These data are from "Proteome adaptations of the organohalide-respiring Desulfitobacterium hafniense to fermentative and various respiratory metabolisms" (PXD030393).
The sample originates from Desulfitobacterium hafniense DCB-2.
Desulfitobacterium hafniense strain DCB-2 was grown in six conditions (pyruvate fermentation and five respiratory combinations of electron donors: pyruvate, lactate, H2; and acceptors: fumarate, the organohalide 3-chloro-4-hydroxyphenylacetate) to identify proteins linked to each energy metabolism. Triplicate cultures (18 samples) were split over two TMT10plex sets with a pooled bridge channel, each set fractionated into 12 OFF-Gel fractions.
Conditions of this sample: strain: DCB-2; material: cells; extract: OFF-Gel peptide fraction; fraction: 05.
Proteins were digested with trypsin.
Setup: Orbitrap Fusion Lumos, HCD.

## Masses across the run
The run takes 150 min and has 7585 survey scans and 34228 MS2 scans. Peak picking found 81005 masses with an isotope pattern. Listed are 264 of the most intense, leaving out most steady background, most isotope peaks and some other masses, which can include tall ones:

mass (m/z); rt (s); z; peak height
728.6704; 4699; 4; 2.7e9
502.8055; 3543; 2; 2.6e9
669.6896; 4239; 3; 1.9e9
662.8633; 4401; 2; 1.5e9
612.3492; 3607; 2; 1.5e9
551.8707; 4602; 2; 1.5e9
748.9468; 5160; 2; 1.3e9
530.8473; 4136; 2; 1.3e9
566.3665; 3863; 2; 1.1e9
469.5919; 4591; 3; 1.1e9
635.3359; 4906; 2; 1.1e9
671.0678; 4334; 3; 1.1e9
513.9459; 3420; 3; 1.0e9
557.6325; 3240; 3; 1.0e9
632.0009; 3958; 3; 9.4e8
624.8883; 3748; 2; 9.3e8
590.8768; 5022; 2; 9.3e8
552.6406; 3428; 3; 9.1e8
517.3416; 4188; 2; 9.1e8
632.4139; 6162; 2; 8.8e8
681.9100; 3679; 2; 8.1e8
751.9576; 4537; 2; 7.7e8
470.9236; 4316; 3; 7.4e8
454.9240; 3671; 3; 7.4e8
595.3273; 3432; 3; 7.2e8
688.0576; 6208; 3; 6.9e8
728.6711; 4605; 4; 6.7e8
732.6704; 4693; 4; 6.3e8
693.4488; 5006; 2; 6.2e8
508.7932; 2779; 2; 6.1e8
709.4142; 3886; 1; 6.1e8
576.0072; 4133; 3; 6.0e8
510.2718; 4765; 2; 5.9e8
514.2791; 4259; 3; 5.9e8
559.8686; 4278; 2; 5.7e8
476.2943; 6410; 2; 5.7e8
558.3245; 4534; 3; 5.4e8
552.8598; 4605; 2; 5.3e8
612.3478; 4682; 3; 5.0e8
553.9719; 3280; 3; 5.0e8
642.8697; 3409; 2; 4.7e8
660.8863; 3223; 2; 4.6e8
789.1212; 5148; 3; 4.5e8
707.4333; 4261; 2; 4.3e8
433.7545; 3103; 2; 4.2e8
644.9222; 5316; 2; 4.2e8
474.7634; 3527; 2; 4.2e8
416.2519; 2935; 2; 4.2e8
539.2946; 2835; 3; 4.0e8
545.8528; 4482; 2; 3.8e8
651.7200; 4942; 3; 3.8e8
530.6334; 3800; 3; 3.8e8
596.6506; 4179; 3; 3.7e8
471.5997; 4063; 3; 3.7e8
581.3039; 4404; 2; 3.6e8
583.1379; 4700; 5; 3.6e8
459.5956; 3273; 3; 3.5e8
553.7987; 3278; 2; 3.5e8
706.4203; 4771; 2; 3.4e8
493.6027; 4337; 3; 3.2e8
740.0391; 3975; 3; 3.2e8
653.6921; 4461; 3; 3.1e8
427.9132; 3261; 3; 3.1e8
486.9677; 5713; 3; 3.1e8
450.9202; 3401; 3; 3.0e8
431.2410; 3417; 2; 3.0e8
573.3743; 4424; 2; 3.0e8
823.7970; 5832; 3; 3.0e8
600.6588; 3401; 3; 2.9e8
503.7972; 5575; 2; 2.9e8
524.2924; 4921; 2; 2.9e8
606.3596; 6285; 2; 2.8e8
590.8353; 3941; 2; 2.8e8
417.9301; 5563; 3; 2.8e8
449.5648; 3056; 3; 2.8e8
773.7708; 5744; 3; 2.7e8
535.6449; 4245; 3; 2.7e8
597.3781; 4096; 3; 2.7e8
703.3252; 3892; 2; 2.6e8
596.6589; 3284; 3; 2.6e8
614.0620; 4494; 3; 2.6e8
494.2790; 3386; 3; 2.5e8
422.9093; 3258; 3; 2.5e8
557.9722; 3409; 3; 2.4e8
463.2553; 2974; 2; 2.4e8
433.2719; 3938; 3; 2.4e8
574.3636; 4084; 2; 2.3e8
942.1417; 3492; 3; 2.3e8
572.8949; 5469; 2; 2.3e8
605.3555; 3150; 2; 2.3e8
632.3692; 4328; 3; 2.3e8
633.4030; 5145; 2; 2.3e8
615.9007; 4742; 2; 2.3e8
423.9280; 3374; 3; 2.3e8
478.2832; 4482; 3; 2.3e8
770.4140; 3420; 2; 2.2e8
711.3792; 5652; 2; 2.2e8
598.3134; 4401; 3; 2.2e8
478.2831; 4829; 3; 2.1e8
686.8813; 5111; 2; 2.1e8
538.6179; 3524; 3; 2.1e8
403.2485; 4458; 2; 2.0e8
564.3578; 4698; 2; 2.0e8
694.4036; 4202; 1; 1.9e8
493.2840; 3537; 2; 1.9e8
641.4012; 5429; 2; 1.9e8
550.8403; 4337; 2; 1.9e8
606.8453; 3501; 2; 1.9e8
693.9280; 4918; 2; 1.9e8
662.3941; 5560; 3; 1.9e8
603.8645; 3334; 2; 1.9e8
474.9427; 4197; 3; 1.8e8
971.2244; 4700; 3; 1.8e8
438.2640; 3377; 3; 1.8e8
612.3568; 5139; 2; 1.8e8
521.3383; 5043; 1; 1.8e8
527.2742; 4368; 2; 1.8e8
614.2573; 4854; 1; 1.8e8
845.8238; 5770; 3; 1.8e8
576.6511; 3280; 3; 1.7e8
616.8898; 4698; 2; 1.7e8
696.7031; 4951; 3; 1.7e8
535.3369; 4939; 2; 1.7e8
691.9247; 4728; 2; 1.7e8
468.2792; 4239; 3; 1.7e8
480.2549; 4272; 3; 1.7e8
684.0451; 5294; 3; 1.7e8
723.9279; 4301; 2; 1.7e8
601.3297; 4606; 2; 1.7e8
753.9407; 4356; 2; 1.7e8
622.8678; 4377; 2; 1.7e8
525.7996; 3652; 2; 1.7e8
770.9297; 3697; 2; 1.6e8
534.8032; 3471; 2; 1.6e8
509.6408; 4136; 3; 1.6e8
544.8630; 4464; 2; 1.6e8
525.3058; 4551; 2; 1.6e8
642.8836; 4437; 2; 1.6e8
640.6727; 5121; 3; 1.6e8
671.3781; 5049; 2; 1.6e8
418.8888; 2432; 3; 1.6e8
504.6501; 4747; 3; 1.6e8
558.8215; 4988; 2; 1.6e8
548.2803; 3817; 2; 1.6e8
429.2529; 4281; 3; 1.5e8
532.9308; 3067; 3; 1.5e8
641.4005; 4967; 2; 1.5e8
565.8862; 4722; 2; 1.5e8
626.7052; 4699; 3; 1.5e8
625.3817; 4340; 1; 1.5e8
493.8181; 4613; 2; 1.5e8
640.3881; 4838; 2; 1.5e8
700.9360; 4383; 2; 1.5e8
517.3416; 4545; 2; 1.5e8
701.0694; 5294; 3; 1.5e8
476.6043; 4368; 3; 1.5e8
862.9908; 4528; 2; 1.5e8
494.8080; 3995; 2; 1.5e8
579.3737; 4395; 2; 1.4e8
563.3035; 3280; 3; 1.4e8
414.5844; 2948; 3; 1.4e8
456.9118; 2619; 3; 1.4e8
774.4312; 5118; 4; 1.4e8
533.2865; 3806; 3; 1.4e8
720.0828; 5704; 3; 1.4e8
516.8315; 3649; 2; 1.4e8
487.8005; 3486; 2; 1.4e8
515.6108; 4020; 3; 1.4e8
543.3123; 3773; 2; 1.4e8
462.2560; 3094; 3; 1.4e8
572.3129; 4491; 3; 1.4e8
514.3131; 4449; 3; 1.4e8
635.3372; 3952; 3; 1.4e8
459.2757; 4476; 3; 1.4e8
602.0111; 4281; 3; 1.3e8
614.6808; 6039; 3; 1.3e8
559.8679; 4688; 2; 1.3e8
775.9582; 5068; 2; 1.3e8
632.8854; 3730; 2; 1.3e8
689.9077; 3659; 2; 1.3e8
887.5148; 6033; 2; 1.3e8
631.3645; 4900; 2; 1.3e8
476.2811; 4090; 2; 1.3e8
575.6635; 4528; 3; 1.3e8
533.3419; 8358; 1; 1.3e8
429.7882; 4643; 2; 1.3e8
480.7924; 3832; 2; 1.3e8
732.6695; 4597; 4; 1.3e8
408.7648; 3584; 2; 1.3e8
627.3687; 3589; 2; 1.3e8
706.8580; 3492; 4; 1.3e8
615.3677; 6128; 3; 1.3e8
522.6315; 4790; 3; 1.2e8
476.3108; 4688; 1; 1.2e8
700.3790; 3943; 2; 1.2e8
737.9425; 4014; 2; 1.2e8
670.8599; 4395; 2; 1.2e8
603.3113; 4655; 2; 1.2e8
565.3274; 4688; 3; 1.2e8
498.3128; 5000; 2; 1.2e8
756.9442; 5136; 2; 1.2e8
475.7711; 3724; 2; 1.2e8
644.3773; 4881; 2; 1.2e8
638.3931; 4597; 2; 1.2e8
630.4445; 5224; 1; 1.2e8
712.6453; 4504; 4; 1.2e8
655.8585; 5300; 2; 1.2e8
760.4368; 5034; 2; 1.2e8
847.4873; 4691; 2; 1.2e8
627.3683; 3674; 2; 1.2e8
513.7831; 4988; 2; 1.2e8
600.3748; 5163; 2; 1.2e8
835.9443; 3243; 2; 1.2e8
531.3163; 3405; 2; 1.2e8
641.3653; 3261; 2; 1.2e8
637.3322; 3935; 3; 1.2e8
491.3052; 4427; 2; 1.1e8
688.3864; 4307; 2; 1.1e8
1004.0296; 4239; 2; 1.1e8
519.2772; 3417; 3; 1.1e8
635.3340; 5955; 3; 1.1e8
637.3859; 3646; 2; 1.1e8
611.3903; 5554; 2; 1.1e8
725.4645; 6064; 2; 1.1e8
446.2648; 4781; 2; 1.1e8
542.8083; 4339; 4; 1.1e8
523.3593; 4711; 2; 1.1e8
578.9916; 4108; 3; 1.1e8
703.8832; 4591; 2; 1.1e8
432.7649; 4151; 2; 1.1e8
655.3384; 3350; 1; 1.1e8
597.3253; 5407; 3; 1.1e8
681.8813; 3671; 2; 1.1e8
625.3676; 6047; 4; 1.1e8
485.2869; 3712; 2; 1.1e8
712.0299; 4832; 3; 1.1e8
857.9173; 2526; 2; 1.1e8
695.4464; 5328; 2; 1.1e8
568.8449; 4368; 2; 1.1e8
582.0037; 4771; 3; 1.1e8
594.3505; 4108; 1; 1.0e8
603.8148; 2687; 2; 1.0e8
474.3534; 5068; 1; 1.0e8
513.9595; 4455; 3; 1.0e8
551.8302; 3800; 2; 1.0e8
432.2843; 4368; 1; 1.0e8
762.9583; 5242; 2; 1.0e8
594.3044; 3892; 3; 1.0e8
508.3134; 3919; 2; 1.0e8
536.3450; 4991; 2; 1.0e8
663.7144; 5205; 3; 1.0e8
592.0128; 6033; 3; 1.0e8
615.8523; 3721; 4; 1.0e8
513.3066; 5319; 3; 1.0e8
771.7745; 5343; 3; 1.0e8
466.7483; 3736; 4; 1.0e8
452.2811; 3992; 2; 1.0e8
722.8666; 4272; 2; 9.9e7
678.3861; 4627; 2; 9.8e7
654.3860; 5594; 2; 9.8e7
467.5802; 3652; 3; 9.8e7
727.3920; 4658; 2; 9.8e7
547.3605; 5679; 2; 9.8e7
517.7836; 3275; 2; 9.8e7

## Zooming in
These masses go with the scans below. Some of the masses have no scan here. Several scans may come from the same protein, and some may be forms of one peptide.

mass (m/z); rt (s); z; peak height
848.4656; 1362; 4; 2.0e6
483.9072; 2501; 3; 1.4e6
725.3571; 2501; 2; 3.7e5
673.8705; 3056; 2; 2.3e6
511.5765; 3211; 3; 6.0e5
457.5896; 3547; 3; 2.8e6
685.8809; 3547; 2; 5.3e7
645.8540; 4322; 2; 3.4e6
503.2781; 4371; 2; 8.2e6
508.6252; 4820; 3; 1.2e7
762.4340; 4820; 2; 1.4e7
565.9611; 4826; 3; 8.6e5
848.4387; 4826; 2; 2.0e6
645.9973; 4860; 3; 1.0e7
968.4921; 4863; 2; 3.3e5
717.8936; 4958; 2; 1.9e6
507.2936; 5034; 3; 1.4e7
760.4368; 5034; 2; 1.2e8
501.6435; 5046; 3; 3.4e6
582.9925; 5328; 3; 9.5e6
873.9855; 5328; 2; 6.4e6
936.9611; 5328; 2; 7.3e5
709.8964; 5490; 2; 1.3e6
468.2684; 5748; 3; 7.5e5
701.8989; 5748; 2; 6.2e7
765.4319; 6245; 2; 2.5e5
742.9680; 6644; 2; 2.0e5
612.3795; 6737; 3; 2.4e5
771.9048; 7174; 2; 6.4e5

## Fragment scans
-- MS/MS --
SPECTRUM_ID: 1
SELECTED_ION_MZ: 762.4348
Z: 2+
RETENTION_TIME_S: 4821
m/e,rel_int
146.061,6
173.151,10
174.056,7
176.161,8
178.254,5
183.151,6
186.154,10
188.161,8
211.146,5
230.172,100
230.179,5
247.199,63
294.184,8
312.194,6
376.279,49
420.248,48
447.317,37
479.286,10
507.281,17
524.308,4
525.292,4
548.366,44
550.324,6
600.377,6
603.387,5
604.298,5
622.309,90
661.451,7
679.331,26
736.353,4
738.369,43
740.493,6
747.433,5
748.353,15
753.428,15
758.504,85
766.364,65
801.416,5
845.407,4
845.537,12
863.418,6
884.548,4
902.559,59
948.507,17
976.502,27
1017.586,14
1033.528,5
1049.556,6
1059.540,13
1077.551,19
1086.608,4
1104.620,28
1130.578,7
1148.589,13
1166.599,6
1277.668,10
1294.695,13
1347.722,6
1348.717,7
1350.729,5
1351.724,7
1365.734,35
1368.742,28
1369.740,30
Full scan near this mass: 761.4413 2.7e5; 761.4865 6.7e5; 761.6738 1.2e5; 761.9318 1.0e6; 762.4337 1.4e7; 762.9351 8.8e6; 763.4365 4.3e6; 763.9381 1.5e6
Assigned peaks: 376.279 y1; 447.317 y2; 548.366 y3; 661.451 y4; 758.504 y5; 845.537 y6; 902.559 y7; 1017.586 y8; 1104.620 y9; 420.248 b1; 507.281 b2; 622.309 b3; 679.331 b4; 766.364 b5; 863.418 b6; 976.502 b7; 1077.551 b8; 1148.589 b9; 740.493 y5-H2O; 884.548 y7-H2O; 1086.608 y9-H2O; 604.298 b3-H2O; 748.353 b5-H2O; 845.407 b6-H2O; 1059.540 b8-H2O; 1130.578 b9-H2O; 479.286 a2; 738.369 a5; 948.507 a7; 1049.556 a8; 753.428 prec-H2O++; 183.151 int(PL-CO); 211.146 int(PL); 294.184 int(PLT-H2O); 312.194 int(PLT); 230.172 intact tag
Best candidate: [+229.1629]-W[+3.9949]SDGSPLTAK[+229.1629]
Probability correct: 90%

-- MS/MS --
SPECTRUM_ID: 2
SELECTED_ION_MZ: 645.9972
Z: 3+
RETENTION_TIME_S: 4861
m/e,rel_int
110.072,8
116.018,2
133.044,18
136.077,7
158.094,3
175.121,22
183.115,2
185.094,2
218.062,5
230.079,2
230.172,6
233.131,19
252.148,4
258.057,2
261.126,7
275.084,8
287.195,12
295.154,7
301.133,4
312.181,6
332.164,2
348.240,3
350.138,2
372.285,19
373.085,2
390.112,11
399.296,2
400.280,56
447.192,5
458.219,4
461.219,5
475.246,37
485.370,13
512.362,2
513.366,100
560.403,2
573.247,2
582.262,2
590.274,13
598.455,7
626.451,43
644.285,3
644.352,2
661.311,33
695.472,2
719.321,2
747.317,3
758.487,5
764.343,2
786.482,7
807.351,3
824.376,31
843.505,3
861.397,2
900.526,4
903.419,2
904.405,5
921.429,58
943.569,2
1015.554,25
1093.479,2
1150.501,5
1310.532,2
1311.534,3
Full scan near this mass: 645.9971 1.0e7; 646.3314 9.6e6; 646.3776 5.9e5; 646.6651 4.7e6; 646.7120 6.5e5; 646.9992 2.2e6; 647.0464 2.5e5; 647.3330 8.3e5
Assigned peaks: 175.121 y1; 312.181 y2; 475.246 y3; 590.274 y4; 661.311 y5; 824.376 y6; 921.429 y7; 461.219 y7++; 1093.479 y9; 1150.501 y10; 1310.532 y11; 287.195 b1; 400.280 b2; 513.366 b3; 626.451 b4; 786.482 b5; 843.505 b6; 900.526 b7; 1015.554 b8; 158.094 y1-NH3; 295.154 y2-NH3; 458.219 y3-NH3; 573.247 y4-NH3; 644.285 y5-NH3; 807.351 y6-NH3; 903.419 y7-H2O; 904.405 y7-NH3; 372.285 a2; 485.370 a3; 598.455 a4; 758.487 a5; 218.062 int(C[+57.0215]G); 230.079 int(GGD); 233.131 int(PY-CO); 261.126 int(PY); 275.084 int(C[+57.0215]GG); 301.133 int(YH); 332.164 int(PYA); 350.138 int(YAD); 390.112 int(C[+57.0215]GGD); 447.192 int(DPYA); 747.317 int(PYADYH); 110.072 Imm-H; 133.044 Imm-C(cam); 136.077 Imm-Y; 230.172 intact tag; 1311.534 y11 isotope
Best candidate: [+229.1629]-GIIIC[+57.0215]GGDPYADYHR
Probability correct: 99%

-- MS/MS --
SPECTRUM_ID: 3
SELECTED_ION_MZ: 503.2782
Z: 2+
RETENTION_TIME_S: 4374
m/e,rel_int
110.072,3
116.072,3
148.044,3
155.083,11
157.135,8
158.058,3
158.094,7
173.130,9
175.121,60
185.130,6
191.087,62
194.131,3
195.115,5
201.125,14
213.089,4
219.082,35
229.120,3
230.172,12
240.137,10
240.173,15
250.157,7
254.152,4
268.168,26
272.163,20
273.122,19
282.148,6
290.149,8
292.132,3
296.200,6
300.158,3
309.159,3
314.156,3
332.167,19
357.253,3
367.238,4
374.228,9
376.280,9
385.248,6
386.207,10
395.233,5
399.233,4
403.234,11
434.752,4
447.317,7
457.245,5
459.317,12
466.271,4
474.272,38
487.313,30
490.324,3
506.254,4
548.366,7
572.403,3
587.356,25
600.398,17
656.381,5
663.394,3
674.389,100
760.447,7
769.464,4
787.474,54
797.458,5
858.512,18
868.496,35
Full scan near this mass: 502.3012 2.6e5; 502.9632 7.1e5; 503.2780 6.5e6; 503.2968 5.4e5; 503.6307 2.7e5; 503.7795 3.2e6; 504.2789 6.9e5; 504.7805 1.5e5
Assigned peaks: 175.121 y1; 290.149 y2; 403.234 y3; 474.272 y4; 587.356 y5; 674.389 y6; 787.474 y7; 858.512 y8; 219.082 b2; 332.167 b3; 158.094 y1-NH3; 273.122 y2-NH3; 386.207 y3-NH3; 457.245 y4-NH3; 656.381 y6-H2O; 769.464 y7-H2O; 155.083 b2-CH4SO; 268.168 b3-CH4SO; 314.156 b3-H2O; 191.087 a2; 157.135 int(AL-CO); 173.130 int(LS-CO); 185.130 int(AL); 201.125 int(LS); 229.120 int(ID); 254.152 int(ALS-H2O); 272.163 int(ALS); 300.158 int(AID); 385.248 int(ALSL)
Best candidate: M[+15.9949]ALSLAIDR
Probability correct: 99%

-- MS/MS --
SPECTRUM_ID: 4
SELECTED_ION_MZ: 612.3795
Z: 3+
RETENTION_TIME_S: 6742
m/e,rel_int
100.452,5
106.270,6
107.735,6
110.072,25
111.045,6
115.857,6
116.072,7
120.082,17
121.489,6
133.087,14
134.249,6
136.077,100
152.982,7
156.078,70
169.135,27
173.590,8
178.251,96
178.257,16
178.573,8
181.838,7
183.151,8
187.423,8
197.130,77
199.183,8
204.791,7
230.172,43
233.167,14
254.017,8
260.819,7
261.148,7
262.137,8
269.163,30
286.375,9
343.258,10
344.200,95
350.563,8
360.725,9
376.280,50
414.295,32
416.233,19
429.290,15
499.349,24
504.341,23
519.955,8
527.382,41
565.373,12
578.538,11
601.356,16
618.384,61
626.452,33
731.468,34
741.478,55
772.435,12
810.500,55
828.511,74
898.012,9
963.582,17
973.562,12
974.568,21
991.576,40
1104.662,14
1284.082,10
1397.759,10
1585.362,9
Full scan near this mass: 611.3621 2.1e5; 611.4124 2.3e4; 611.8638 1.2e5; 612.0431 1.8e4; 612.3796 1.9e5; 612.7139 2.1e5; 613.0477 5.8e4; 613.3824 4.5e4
Assigned peaks: 376.280 y1; 504.341 y2; 618.384 y3; 731.468 y4; 343.258 b1; 414.295 b2; 527.382 b3; 626.452 b4; 741.478 b5; 828.511 b6; 991.576 b7; 1104.662 b8; 601.356 y3-NH3; 810.500 b6-H2O; 973.562 b7-H2O; 963.582 a7; 136.077 Imm-Y; 230.172 intact tag
Best candidate: [+229.1629]-IALVDSYLLNQK[+229.1629]
Probability correct: 99%

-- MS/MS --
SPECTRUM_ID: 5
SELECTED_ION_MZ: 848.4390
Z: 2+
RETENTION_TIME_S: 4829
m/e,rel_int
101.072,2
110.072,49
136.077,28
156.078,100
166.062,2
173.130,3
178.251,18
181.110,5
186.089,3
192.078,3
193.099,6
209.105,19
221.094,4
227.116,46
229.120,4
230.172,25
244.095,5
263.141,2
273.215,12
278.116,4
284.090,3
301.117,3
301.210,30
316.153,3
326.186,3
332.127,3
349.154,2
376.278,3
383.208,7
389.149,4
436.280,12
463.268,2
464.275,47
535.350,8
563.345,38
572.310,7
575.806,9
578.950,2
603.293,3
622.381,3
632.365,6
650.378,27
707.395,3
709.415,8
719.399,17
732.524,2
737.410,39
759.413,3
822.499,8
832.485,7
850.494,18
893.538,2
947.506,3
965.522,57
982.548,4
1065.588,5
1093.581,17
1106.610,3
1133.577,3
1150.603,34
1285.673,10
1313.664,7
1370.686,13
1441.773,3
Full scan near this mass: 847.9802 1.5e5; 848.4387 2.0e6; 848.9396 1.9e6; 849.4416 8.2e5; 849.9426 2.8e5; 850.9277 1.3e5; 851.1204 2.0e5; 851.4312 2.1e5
Assigned peaks: 156.078 y1; 227.116 y2; 326.186 y3; 383.208 y4; 603.293 y6; 301.210 b1; 464.275 b2; 563.345 b3; 650.378 b4; 737.410 b5; 850.494 b6; 965.522 b7; 1093.581 b8; 1150.603 b9; 1313.664 b10; 1370.686 b11; 209.105 y2-H2O; 632.365 b4-H2O; 719.399 b5-H2O; 832.485 b6-H2O; 947.506 b7-H2O; 1133.577 b9-NH3; 273.215 a1; 436.280 a2; 535.350 a3; 622.381 a4; 709.415 a5; 822.499 a6; 1065.588 a8; 1285.673 a10; 186.089 int(QG); 193.099 int(GY-CO); 221.094 int(GY); 229.120 int(LD); 244.095 int(DQ); 263.141 int(YV); 278.116 int(GYG); 301.117 int(DQG); 316.153 int(SLD); 349.154 int(QGY); 101.072 Imm-Q; 110.072 Imm-H; 136.077 Imm-Y; 230.172 intact tag
Best candidate: [+229.1629]-AYVSSLDQGYGVAH
Probability correct: 99%

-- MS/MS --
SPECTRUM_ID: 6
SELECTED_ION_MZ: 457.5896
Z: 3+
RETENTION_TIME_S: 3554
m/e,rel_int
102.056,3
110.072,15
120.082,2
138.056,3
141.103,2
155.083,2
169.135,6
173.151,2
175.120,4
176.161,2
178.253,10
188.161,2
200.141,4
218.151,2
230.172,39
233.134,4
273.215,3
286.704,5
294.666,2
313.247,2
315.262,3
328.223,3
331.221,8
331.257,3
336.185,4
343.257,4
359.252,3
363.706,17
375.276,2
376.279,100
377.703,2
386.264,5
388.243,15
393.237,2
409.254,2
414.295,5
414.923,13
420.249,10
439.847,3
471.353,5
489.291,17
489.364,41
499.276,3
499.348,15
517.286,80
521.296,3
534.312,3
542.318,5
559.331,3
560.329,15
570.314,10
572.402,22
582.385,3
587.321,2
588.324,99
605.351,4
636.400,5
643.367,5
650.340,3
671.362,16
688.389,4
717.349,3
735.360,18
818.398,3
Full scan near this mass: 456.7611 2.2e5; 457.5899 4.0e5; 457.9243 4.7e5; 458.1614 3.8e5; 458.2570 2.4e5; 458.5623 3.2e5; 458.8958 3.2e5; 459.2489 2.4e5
Assigned peaks: 376.279 y1; 489.364 y2; 636.400 y3; 331.221 b1; 388.243 b2; 517.286 b3; 588.324 b4; 735.360 b5; 359.252 y1-NH3; 471.353 y2-H2O; 572.402 y3-CH4SO; 499.276 b3-H2O; 570.314 b4-H2O; 671.362 b5-CH4SO; 717.349 b5-H2O; 818.398 b6-CH4SO; 489.291 a3; 560.329 a4; 102.056 Imm-E; 230.172 intact tag
Best candidate: [+229.1629]-TGEAM[+15.9949]M[+15.9949]IK[+229.1629]
Probability correct: 99%

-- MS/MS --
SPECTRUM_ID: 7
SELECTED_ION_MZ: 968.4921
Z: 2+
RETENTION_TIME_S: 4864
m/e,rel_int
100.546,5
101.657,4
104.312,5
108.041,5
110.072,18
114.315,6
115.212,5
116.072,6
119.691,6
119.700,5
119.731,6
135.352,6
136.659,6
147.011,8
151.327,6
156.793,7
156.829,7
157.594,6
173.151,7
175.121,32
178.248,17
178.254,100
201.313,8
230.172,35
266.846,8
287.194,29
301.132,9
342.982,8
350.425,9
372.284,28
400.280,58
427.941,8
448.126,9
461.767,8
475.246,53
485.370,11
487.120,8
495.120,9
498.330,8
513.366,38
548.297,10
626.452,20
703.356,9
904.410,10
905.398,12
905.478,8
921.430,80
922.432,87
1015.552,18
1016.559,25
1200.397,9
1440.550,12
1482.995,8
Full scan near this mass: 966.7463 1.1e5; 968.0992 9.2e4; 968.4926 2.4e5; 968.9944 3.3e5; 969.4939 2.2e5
The same neutral mass as scan 2, in a different charge state and at about the same time. Shared peaks include scan 2's b1, b2, b3, b4, b8, y1, y3 and y7.
Assigned peaks: 175.121 y1; 475.246 y3; 921.430 y7; 287.194 b1; 400.280 b2; 513.366 b3; 626.452 b4; 1015.552 b8; 904.410 y7-NH3; 372.284 a2; 485.370 a3; 301.132 int(YH); 110.072 Imm-H; 230.172 intact tag; 922.432 y7 isotope
Best candidate: [+229.1629]-GIIIC[+57.0215]GGDPYADYHR
Probability correct: 99%

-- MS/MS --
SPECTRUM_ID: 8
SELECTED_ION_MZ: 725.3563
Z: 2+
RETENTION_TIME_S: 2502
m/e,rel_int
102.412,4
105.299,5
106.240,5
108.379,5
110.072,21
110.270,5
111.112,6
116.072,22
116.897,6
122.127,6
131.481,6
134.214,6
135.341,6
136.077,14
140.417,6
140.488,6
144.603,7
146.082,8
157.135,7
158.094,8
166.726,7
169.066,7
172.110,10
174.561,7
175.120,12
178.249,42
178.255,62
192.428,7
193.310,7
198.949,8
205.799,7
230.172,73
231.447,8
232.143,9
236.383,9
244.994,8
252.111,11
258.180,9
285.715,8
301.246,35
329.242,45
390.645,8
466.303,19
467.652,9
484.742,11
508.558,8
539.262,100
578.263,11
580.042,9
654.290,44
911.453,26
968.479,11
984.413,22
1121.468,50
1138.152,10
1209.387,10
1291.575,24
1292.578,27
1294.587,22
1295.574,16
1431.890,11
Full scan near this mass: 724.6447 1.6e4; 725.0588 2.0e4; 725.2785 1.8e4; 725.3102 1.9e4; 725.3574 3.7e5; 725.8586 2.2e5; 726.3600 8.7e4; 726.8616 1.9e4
Assigned peaks: 175.120 y1; 232.143 y2; 539.262 y5; 654.290 y6; 984.413 y9; 1121.468 y10; 329.242 b1; 466.303 b2; 911.453 b6; 968.479 b7; 484.742 b7++; 158.094 y1-NH3; 301.246 a1; 252.111 int(HN); 110.072 Imm-H; 136.077 Imm-Y; 230.172 intact tag
Best candidate: [+229.1629]-VHNTDDGYSGR
Probability correct: 99%

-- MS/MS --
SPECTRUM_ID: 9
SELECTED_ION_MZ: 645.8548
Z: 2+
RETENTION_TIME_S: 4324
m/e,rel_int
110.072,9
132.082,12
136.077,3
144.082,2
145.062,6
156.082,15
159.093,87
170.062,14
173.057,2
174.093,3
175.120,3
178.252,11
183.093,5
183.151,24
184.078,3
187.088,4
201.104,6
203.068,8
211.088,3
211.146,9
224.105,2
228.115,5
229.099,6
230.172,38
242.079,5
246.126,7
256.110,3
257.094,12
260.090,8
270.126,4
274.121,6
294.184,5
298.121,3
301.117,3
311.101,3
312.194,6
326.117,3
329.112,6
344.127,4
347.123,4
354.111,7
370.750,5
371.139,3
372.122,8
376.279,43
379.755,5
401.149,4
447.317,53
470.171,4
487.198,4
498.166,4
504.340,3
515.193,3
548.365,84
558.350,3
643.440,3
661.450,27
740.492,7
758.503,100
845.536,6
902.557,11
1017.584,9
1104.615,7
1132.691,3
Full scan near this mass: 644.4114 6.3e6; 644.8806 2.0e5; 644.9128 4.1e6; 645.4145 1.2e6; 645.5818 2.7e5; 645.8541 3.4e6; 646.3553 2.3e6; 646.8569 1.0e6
Relative to scan 1, this peptide measures about 233.16 Da lighter. Recurring here: scan 1's y2, y3, y4, y5, y6, y7, y8 and y9. Moved by the same mass: that scan's b2 to 274.121.
Assigned peaks: 376.279 y1; 447.317 y2; 548.365 y3; 661.450 y4; 758.503 y5; 379.755 y5++; 845.536 y6; 902.557 y7; 1017.584 y8; 1104.615 y9; 274.121 b2; 643.440 y4-H2O; 740.492 y5-H2O; 370.750 y5-H2O++; 256.110 b2-H2O; 371.139 b3-H2O; 515.193 b5-H2O; 246.126 a2; 145.062 int(GS); 173.057 int(DG); 183.151 int(PL-CO); 203.068 int(SD); 211.146 int(PL); 242.079 int(SDG-H2O); 260.090 int(SDG); 294.184 int(PLT-H2O); 312.194 int(PLT); 347.123 int(SDGS); 159.093 Imm-W; 230.172 intact tag
Best candidate: WSDGSPLTAK[+229.1629]
Probability correct: 99%

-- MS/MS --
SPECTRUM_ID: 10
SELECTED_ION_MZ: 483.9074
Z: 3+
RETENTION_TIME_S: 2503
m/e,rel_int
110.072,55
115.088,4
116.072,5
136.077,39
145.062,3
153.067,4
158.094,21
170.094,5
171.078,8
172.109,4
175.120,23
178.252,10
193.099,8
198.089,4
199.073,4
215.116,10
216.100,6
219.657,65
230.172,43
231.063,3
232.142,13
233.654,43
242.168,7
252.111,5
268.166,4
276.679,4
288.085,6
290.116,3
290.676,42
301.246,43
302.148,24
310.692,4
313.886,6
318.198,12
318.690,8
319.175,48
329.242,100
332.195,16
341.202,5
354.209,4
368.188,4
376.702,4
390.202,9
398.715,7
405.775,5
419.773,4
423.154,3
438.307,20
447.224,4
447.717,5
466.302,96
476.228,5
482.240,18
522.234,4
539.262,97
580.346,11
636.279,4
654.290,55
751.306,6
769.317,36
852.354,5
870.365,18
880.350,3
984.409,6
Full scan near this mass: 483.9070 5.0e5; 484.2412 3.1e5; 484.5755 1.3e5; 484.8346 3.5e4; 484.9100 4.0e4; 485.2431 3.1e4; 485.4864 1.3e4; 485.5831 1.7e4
The same neutral mass as scan 8, in a different charge state and at about the same time. The peaks in common include scan 8's b1, b2, y1, y2, y5, y6 and y9.
Assigned peaks: 175.120 y1; 232.142 y2; 319.175 y3; 482.240 y4; 539.262 y5; 654.290 y6; 769.317 y7; 870.365 y8; 984.409 y9; 329.242 b1; 466.302 b2; 233.654 b2++; 580.346 b3; 290.676 b3++; 341.202 b4++; 398.715 b5++; 158.094 y1-NH3; 215.116 y2-NH3; 302.148 y3-NH3; 522.234 y5-NH3; 636.279 y6-H2O; 751.306 y7-H2O; 852.354 y8-H2O; 332.195 b4-H2O++; 390.202 b5-NH3++; 447.224 b6-H2O++; 447.717 b6-NH3++; 476.228 b7-NH3++; 301.246 a1; 438.307 a2; 145.062 int(SG); 198.089 int(NT-H2O); 216.100 int(NT); 231.063 int(DD); 252.111 int(HN); 288.085 int(DDG); 423.154 int(DGYS); 110.072 Imm-H; 136.077 Imm-Y; 230.172 intact tag
Best candidate: [+229.1629]-VHNTDDGYSGR
Probability correct: 99%

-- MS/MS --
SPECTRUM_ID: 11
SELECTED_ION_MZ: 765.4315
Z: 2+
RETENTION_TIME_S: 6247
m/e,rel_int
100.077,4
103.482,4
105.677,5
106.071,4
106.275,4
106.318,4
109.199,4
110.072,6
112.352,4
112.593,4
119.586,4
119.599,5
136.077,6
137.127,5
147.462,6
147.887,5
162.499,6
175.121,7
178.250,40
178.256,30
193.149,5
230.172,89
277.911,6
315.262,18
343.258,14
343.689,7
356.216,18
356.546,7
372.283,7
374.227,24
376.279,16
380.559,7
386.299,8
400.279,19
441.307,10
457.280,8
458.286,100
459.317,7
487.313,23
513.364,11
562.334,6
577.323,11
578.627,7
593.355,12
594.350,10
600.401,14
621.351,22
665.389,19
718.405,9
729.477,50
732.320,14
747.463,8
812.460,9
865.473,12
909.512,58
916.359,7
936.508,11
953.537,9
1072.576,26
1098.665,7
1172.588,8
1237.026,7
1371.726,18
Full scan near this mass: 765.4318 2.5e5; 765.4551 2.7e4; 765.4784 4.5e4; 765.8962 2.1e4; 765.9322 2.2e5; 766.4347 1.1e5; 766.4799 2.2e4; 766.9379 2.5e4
Assigned peaks: 376.279 y1; 594.350 y2; 665.389 y3; 812.460 y4; 909.512 y5; 1072.576 y6; 343.258 b1; 458.286 b2; 621.351 b3; 718.405 b4; 865.473 b5; 936.508 b6; 577.323 y2-NH3; 315.262 a1; 593.355 a3; 136.077 Imm-Y; 230.172 intact tag
Best candidate: [+229.1629]-LDYPFAW[+31.9898]K[+229.1629]
Probability correct: 90%

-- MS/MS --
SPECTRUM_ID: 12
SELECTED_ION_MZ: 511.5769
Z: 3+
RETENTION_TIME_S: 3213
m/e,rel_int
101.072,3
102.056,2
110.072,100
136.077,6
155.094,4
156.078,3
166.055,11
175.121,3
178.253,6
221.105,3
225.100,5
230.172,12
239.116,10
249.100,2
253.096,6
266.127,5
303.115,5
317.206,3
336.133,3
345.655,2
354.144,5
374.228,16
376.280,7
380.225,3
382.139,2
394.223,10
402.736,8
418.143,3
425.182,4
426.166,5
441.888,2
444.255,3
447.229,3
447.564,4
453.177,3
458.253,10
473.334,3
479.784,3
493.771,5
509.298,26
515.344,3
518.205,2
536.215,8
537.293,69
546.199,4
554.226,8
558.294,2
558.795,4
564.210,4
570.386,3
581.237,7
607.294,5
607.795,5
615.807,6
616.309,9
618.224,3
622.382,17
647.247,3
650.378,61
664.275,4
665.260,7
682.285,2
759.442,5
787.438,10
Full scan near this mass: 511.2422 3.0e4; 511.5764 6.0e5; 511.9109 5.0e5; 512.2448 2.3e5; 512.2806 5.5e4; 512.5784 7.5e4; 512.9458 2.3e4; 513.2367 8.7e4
Assigned peaks: 166.055 y1; 303.115 y2; 418.143 y3; 618.224 y5; 317.206 b1; 374.228 b2; 537.293 b3; 650.378 b4; 787.438 b5; 394.223 b5++; 458.253 b6++; 493.771 b7++; 558.294 b8++; 615.807 b9++; 239.116 y2-CH4SO; 354.144 y3-CH4SO; 554.226 y5-CH4SO; 682.285 y6-CH4SO; 607.294 b9-NH3++; 509.298 a3; 622.382 a4; 759.442 a5; 225.100 int(DH-CO); 253.096 int(DH); 266.127 int(HQ); 382.139 int(EDH); 453.177 int(AEDH); 101.072 Imm-Q; 102.056 Imm-E; 110.072 Imm-H; 136.077 Imm-Y; 230.172 intact tag; 607.795 b9-NH3++ isotope; 616.309 b9++ isotope
Best candidate: [+229.1629]-SGYLHQAEDHM[+15.9949]
Probability correct: 95%

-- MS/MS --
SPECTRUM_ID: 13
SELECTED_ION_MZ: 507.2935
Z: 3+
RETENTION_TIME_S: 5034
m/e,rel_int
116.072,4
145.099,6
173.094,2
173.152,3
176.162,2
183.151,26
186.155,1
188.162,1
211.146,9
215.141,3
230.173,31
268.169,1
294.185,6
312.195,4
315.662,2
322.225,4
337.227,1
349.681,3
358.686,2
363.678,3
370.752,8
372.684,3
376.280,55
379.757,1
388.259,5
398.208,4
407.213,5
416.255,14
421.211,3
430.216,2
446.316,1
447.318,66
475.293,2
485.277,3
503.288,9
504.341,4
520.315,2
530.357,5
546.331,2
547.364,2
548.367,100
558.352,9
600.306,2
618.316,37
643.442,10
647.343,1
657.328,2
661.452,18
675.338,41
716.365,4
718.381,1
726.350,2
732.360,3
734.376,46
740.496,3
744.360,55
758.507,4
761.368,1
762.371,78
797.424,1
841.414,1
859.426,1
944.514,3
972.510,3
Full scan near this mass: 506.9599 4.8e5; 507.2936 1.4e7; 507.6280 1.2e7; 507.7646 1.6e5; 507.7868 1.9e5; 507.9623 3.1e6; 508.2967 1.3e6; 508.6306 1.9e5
Relative to scan 9, the neutral mass is about 229.16 Da heavier. The peaks in common include that scan's y1, y2, y3, y4, y5 and y5++. Shifted by that mass: that scan's b2 to 503.288.
Assigned peaks: 376.280 y1; 447.318 y2; 548.367 y3; 661.452 y4; 758.507 y5; 379.757 y5++; 416.255 b1; 503.288 b2; 618.316 b3; 675.338 b4; 762.371 b5; 859.426 b6; 972.510 b7; 530.357 y3-H2O; 643.442 y4-H2O; 322.225 y4-H2O++; 740.496 y5-H2O; 370.752 y5-H2O++; 485.277 b2-H2O; 600.306 b3-H2O; 657.328 b4-H2O; 744.360 b5-H2O; 841.414 b6-H2O; 388.259 a1; 475.293 a2; 647.343 a4; 734.376 a5; 944.514 a7; 145.099 int(TA-CO); 173.094 int(TA); 183.151 int(PL-CO); 211.146 int(PL); 215.141 int(LT); 294.185 int(PLT-H2O); 312.195 int(PLT); 230.173 intact tag
Best candidate: [+229.1629]-WSDGSPLTAK[+229.1629]
Probability correct: 99%

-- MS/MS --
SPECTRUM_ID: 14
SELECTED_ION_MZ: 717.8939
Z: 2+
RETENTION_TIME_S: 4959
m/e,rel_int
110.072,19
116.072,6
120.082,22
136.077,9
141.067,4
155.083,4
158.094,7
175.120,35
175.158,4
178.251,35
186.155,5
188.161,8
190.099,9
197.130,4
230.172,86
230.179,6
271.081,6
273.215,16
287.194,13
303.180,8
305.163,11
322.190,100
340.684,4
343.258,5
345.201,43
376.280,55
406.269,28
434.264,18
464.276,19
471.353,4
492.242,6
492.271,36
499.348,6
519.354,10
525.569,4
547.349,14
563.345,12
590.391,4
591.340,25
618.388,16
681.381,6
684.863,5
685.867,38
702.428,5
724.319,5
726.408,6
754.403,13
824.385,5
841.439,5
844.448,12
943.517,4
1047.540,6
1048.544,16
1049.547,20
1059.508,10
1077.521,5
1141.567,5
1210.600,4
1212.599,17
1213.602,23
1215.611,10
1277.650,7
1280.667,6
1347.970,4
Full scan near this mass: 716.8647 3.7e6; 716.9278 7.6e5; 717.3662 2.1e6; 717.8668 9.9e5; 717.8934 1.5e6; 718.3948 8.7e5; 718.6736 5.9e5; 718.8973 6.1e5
Assigned peaks: 376.280 y1; 681.381 y3; 844.448 y4; 943.517 y5; 345.201 b1; 492.271 b2; 591.340 b3; 754.403 b4; 841.439 b5; 1059.508 b6; 464.276 a2; 563.345 a3; 726.408 a4; 120.082 Imm-F; 136.077 Imm-Y; 230.172 intact tag
Best candidate: [+229.1629]-DFVYSW[+31.9898]K[+229.1629]
Probability correct: 90%

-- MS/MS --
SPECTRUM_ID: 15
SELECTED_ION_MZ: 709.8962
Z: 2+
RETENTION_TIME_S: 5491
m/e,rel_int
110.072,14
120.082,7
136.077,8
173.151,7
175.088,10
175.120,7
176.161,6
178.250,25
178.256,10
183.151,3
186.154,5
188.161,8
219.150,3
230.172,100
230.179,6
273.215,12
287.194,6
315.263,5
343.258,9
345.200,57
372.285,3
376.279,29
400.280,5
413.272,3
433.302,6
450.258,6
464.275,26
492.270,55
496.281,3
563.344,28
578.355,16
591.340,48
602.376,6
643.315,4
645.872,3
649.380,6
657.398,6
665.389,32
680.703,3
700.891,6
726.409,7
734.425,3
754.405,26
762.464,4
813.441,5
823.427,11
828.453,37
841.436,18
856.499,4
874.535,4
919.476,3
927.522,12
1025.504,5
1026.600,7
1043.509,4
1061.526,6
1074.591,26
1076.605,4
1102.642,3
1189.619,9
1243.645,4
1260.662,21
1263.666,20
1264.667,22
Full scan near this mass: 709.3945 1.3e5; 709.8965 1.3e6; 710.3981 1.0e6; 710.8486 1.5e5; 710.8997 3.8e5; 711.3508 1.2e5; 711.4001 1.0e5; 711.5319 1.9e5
Against scan 14, this peptide measures about 16.00 Da lighter. Shared peaks include scan 14's b1, b2, b3, b4, b5 and y1. Shifted by that mass: scan 14's b6 to 1043.509, y3 to 665.389, y4 to 828.453, y5 to 927.522.
Assigned peaks: 376.279 y1; 578.355 y2; 665.389 y3; 828.453 y4; 927.522 y5; 1074.591 y6; 345.200 b1; 492.270 b2; 591.340 b3; 754.405 b4; 841.436 b5; 1043.509 b6; 823.427 b5-H2O; 1025.504 b6-H2O; 464.275 a2; 563.344 a3; 726.409 a4; 813.441 a5; 700.891 prec-H2O++; 120.082 Imm-F; 136.077 Imm-Y; 230.172 intact tag
Best candidate: [+229.1629]-DFVYSW[+15.9949]K[+229.1629]
Probability correct: 90%

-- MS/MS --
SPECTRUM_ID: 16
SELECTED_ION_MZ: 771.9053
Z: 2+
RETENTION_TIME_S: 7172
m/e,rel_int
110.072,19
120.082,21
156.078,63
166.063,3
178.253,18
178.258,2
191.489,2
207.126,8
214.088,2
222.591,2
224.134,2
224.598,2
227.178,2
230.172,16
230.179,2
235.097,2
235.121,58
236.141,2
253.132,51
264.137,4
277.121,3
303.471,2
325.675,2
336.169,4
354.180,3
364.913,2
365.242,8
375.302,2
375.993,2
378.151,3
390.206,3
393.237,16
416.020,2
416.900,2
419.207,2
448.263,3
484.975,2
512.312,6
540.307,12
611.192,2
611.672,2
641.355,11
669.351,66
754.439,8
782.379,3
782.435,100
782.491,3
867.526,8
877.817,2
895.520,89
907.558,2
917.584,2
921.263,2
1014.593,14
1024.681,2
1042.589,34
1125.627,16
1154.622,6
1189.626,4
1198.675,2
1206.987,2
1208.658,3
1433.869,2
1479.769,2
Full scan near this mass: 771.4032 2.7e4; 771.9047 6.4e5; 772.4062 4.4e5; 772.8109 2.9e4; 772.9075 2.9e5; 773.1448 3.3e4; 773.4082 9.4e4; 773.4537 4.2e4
Assigned peaks: 156.078 y1; 253.132 y2; 354.180 y3; 393.237 b1; 540.307 b2; 669.351 b3; 782.435 b4; 895.520 b5; 1042.589 b6; 1189.626 b7; 235.121 y2-H2O; 336.169 y3-H2O; 1125.627 b7-CH4SO; 365.242 a1; 512.312 a2; 641.355 a3; 754.439 a4; 867.526 a5; 1014.593 a6; 227.178 int(LL); 277.121 int(FE); 390.206 int(FEL); 110.072 Imm-H; 120.082 Imm-F; 230.172 intact tag
Best candidate: [+229.1629]-YFELLFM[+15.9949]TPH
Probability correct: 99%

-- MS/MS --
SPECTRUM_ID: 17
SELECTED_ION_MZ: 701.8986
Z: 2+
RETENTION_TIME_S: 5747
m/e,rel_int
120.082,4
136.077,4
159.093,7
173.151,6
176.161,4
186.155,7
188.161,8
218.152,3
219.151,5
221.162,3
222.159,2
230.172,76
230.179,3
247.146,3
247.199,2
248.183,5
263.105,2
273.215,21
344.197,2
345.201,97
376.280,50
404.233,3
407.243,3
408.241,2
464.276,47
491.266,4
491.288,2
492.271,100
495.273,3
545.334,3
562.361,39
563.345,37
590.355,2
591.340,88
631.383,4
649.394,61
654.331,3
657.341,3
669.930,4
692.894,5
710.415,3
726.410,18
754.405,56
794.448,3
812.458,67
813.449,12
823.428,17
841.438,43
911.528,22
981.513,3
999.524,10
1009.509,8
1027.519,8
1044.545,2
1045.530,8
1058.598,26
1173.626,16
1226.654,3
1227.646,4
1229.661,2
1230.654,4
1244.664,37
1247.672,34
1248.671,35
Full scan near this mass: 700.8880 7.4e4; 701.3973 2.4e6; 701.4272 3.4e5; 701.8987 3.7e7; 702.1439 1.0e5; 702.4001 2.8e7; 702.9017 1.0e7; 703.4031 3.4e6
Relative to scan 15, the neutral mass is about 16.00 Da lighter. Shared peaks include that scan's b1, b2, b3, b4, b5 and y1. Shifted by that mass: that scan's b6 to 1027.519, y2 to 562.361, y3 to 649.394, y4 to 812.458, y5 to 911.528.
Assigned peaks: 376.280 y1; 562.361 y2; 649.394 y3; 812.458 y4; 911.528 y5; 1058.598 y6; 345.201 b1; 492.271 b2; 591.340 b3; 754.405 b4; 841.438 b5; 1027.519 b6; 545.334 y2-NH3; 631.383 y3-H2O; 794.448 y4-H2O; 823.428 b5-H2O; 1009.509 b6-H2O; 464.276 a2; 563.345 a3; 726.410 a4; 999.524 a6; 692.894 prec-H2O++; 219.151 int(FV-CO); 247.146 int(FV); 120.082 Imm-F; 136.077 Imm-Y; 159.093 Imm-W; 230.172 intact tag
Best candidate: [+229.1629]-DFVYSWK[+229.1629]
Probability correct: 99%

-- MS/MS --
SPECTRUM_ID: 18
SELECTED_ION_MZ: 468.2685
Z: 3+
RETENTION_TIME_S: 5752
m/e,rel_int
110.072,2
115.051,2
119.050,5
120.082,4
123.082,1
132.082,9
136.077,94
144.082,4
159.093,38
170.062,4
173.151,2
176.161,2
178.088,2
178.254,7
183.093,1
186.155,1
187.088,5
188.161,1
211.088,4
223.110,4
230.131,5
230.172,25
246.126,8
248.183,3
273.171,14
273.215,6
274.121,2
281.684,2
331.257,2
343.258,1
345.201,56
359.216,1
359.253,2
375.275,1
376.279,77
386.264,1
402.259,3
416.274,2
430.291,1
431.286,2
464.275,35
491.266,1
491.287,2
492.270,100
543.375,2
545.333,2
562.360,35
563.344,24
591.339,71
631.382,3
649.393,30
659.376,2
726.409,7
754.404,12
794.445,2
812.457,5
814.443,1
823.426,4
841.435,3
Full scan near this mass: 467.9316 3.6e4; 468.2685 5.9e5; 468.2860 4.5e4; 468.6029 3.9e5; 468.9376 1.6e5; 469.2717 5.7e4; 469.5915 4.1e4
Same neutral mass as scan 17, in a different charge state and at about the same time. The peaks in common include that scan's b2, b3, b4, b5, y1, y2, y3 and y4.
Assigned peaks: 376.279 y1; 562.360 y2; 281.684 y2++; 649.393 y3; 812.457 y4; 345.201 b1; 492.270 b2; 591.339 b3; 754.404 b4; 841.435 b5; 359.253 y1-NH3; 545.333 y2-NH3; 273.171 y2-NH3++; 631.382 y3-H2O; 794.445 y4-H2O; 823.426 b5-H2O; 464.275 a2; 563.344 a3; 726.409 a4; 246.126 int(SW-CO); 274.121 int(SW); 120.082 Imm-F; 136.077 Imm-Y; 159.093 Imm-W; 230.172 intact tag
Best candidate: [+229.1629]-DFVYSWK[+229.1629]
Probability correct: 99%

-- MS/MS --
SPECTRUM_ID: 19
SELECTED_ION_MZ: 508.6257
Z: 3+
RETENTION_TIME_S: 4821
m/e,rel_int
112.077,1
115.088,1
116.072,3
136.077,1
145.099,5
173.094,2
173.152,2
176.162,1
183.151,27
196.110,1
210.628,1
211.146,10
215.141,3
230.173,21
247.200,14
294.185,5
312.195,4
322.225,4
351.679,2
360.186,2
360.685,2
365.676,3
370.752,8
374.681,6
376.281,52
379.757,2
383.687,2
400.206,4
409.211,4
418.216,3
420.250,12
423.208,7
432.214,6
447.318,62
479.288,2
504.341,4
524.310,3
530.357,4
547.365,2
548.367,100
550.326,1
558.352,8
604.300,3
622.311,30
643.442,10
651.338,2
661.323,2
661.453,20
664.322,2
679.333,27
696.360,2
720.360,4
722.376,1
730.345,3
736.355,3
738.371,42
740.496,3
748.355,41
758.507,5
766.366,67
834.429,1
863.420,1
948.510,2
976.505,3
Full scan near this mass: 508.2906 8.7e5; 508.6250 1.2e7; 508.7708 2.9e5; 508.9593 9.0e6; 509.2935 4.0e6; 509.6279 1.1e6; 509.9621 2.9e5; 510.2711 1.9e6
The same neutral mass as scan 1, in a different charge state and at about the same time. Shared peaks include scan 1's b5, b6, b7, y1, y2, y3, y4 and y5.
Assigned peaks: 376.281 y1; 447.318 y2; 548.367 y3; 661.453 y4; 758.507 y5; 379.757 y5++; 420.250 b1; 622.311 b3; 679.333 b4; 766.366 b5; 863.420 b6; 976.505 b7; 530.357 y3-H2O; 643.442 y4-H2O; 322.225 y4-H2O++; 740.496 y5-H2O; 370.752 y5-H2O++; 604.300 b3-H2O; 661.323 b4-H2O; 748.355 b5-H2O; 479.288 a2; 651.338 a4; 738.371 a5; 948.510 a7; 145.099 int(TA-CO); 173.094 int(TA); 183.151 int(PL-CO); 211.146 int(PL); 215.141 int(LT); 294.185 int(PLT-H2O); 312.195 int(PLT); 230.173 intact tag
Best candidate: [+229.1629]-W[+3.9949]SDGSPLTAK[+229.1629]
Probability correct: 90%

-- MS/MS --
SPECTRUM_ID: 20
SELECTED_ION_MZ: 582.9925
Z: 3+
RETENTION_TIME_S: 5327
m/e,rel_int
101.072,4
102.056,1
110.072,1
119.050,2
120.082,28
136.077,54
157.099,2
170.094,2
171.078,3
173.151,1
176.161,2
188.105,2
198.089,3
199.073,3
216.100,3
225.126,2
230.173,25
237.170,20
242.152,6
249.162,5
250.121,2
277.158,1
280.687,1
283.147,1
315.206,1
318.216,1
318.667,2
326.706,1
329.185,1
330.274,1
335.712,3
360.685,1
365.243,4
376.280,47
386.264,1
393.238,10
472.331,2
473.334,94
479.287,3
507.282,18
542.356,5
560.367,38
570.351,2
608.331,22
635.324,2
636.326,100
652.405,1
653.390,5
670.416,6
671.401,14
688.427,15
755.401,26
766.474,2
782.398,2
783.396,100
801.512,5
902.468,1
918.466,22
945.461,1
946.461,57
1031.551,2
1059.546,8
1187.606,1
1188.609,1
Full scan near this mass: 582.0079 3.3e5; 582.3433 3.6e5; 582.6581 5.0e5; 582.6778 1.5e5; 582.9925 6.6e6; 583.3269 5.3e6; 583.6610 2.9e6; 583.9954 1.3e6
Assigned peaks: 376.280 y1; 473.334 y2; 237.170 y2++; 560.367 y3; 280.687 y3++; 688.427 y4; 801.512 y5; 393.238 b1; 507.282 b2; 636.326 b3; 783.396 b4; 946.461 b5; 1059.546 b6; 1187.606 b7; 542.356 y3-H2O; 670.416 y4-H2O; 671.401 y4-NH3; 335.712 y4-H2O++; 365.243 a1; 479.287 a2; 608.331 a3; 755.401 a4; 918.466 a5; 1031.551 a6; 188.105 int(QS-CO); 198.089 int(QS-H2O); 216.100 int(QS); 242.152 int(LQ); 249.162 int(YL-CO); 277.158 int(YL); 329.185 int(LQS); 101.072 Imm-Q; 102.056 Imm-E; 120.082 Imm-F; 136.077 Imm-Y; 230.173 intact tag; 1188.609 b7 isotope
Best candidate: [+229.1629]-YNEFYLQSPK[+229.1629]
Probability correct: 99%

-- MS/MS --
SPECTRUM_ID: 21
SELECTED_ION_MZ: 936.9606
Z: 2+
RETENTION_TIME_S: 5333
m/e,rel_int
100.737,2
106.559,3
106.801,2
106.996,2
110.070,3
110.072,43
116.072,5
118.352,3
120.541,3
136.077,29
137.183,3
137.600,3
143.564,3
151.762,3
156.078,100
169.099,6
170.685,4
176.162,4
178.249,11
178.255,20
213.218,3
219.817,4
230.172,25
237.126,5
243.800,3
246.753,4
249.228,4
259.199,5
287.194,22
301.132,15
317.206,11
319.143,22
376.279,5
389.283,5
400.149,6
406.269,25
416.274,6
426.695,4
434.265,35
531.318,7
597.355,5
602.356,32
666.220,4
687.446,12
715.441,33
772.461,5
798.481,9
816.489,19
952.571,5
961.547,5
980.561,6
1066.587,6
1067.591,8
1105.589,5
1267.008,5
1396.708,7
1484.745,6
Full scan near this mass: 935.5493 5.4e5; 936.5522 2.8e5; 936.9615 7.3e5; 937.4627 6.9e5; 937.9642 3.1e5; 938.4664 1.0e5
Assigned peaks: 156.078 y1; 319.143 y2; 287.194 b1; 434.265 b2; 531.318 b3; 602.356 b4; 715.441 b5; 816.489 b6; 1066.587 b8; 1396.708 b11; 301.132 y2-H2O; 798.481 b6-H2O; 961.547 b7-H2O; 259.199 a1; 406.269 a2; 687.446 a5; 169.099 int(PA); 110.072 Imm-H; 136.077 Imm-Y; 230.172 intact tag
Best candidate: [+229.1629]-GFPAITYSTNDSAYH
Probability correct: 99%

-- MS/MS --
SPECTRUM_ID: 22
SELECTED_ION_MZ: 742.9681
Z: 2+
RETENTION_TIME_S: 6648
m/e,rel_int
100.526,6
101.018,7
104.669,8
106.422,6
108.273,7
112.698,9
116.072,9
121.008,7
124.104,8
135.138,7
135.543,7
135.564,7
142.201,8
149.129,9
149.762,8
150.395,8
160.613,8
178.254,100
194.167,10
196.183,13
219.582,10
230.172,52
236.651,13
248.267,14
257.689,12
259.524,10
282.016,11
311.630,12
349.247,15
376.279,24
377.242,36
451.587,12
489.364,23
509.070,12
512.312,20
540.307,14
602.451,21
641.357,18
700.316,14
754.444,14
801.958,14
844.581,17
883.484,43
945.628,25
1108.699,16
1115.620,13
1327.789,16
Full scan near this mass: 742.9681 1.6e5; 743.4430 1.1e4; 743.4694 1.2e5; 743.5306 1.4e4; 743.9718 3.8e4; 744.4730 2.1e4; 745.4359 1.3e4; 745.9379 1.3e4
Assigned peaks: 376.279 y1; 489.364 y2; 602.451 y3; 754.444 b5; 883.484 b6; 230.172 intact tag
Best candidate: [+229.1629]-QGIPEELLK[+229.1629]
Probability correct: 90%

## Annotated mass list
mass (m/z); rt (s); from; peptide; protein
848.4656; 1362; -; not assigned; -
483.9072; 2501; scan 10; [+229.1629]-VHNTDDGYSGR; menD
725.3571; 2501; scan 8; [+229.1629]-VHNTDDGYSGR; menD
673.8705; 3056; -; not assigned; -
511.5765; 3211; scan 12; [+229.1629]-SGYLHQAEDHM[+15.9949]; Extracellular solute-binding protein family 5 (B8FZX8)
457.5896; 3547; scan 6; [+229.1629]-TGEAM[+15.9949]M[+15.9949]IK[+229.1629]; Extracellular solute-binding protein family 5 (B8FZX8)
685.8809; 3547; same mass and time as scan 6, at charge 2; [+229.1629]-TGEAM[+15.9949]M[+15.9949]IK[+229.1629]; Extracellular solute-binding protein family 5 (B8FZX8)
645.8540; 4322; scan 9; WSDGSPLTAK[+229.1629]; Extracellular solute-binding protein family 5 (B8FZX8)
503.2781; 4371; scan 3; M[+15.9949]ALSLAIDR; Extracellular solute-binding protein family 5 (B8FZX8)
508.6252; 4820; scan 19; [+229.1629]-W[+3.9949]SDGSPLTAK[+229.1629]; Extracellular solute-binding protein family 5 (B8FZX8)
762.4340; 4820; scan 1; [+229.1629]-W[+3.9949]SDGSPLTAK[+229.1629]; Extracellular solute-binding protein family 5 (B8FZX8)
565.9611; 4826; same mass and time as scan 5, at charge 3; [+229.1629]-AYVSSLDQGYGVAH; menD
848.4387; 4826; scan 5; [+229.1629]-AYVSSLDQGYGVAH; menD
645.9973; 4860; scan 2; [+229.1629]-GIIIC[+57.0215]GGDPYADYHR; menD
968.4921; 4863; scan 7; [+229.1629]-GIIIC[+57.0215]GGDPYADYHR; menD
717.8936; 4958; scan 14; [+229.1629]-DFVYSW[+31.9898]K[+229.1629]; Extracellular solute-binding protein family 5 (B8FZX8)
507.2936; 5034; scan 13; [+229.1629]-WSDGSPLTAK[+229.1629]; Extracellular solute-binding protein family 5 (B8FZX8)
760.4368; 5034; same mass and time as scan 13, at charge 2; [+229.1629]-WSDGSPLTAK[+229.1629]; Extracellular solute-binding protein family 5 (B8FZX8)
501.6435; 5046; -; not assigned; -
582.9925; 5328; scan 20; [+229.1629]-YNEFYLQSPK[+229.1629]; Extracellular solute-binding protein family 5 (B8FZX8)
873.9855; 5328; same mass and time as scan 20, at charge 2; [+229.1629]-YNEFYLQSPK[+229.1629]; Extracellular solute-binding protein family 5 (B8FZX8)
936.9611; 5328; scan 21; [+229.1629]-GFPAITYSTNDSAYH; Extracellular solute-binding protein family 5 (B8FZX8)
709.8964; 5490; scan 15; [+229.1629]-DFVYSW[+15.9949]K[+229.1629]; Extracellular solute-binding protein family 5 (B8FZX8)
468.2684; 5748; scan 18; [+229.1629]-DFVYSWK[+229.1629]; Extracellular solute-binding protein family 5 (B8FZX8)
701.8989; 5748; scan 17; [+229.1629]-DFVYSWK[+229.1629]; Extracellular solute-binding protein family 5 (B8FZX8)
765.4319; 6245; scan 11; [+229.1629]-LDYPFAW[+31.9898]K[+229.1629]; menD
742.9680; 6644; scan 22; [+229.1629]-QGIPEELLK[+229.1629]; Putative gluconeogenesis factor (B8FXW5)
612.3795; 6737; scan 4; [+229.1629]-IALVDSYLLNQK[+229.1629]; Putative gluconeogenesis factor (B8FXW5)
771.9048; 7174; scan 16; [+229.1629]-YFELLFM[+15.9949]TPH; menD

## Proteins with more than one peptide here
- Scans 1, 3, 6, 9, 12, 13, 14, 15, 17, 18, 19, 20 and 21: 7 peptides of Extracellular solute-binding protein family 5 (Dhaf_3016, B8FZX8). These scans cover residues 108-124, 262-269, 312-320, 388-402, 493-503 and 515-524 of its 545 residues.
- Scans 2, 5, 7, 8, 10, 11 and 16: 5 peptides of 2-succinyl-5-enolpyruvyl-6-hydroxy-3-cyclohexene-1-carboxylate synthase (menD, B8FTY8). These scans cover residues 149-162, 185-192, 210-224, 332-342 and 481-490 of its 550 residues.
- Scans 4 and 22: 2 peptides of Putative gluconeogenesis factor (Dhaf_4721, B8FXW5). These scans cover residues 372-380 and 441-452 of its 457 residues.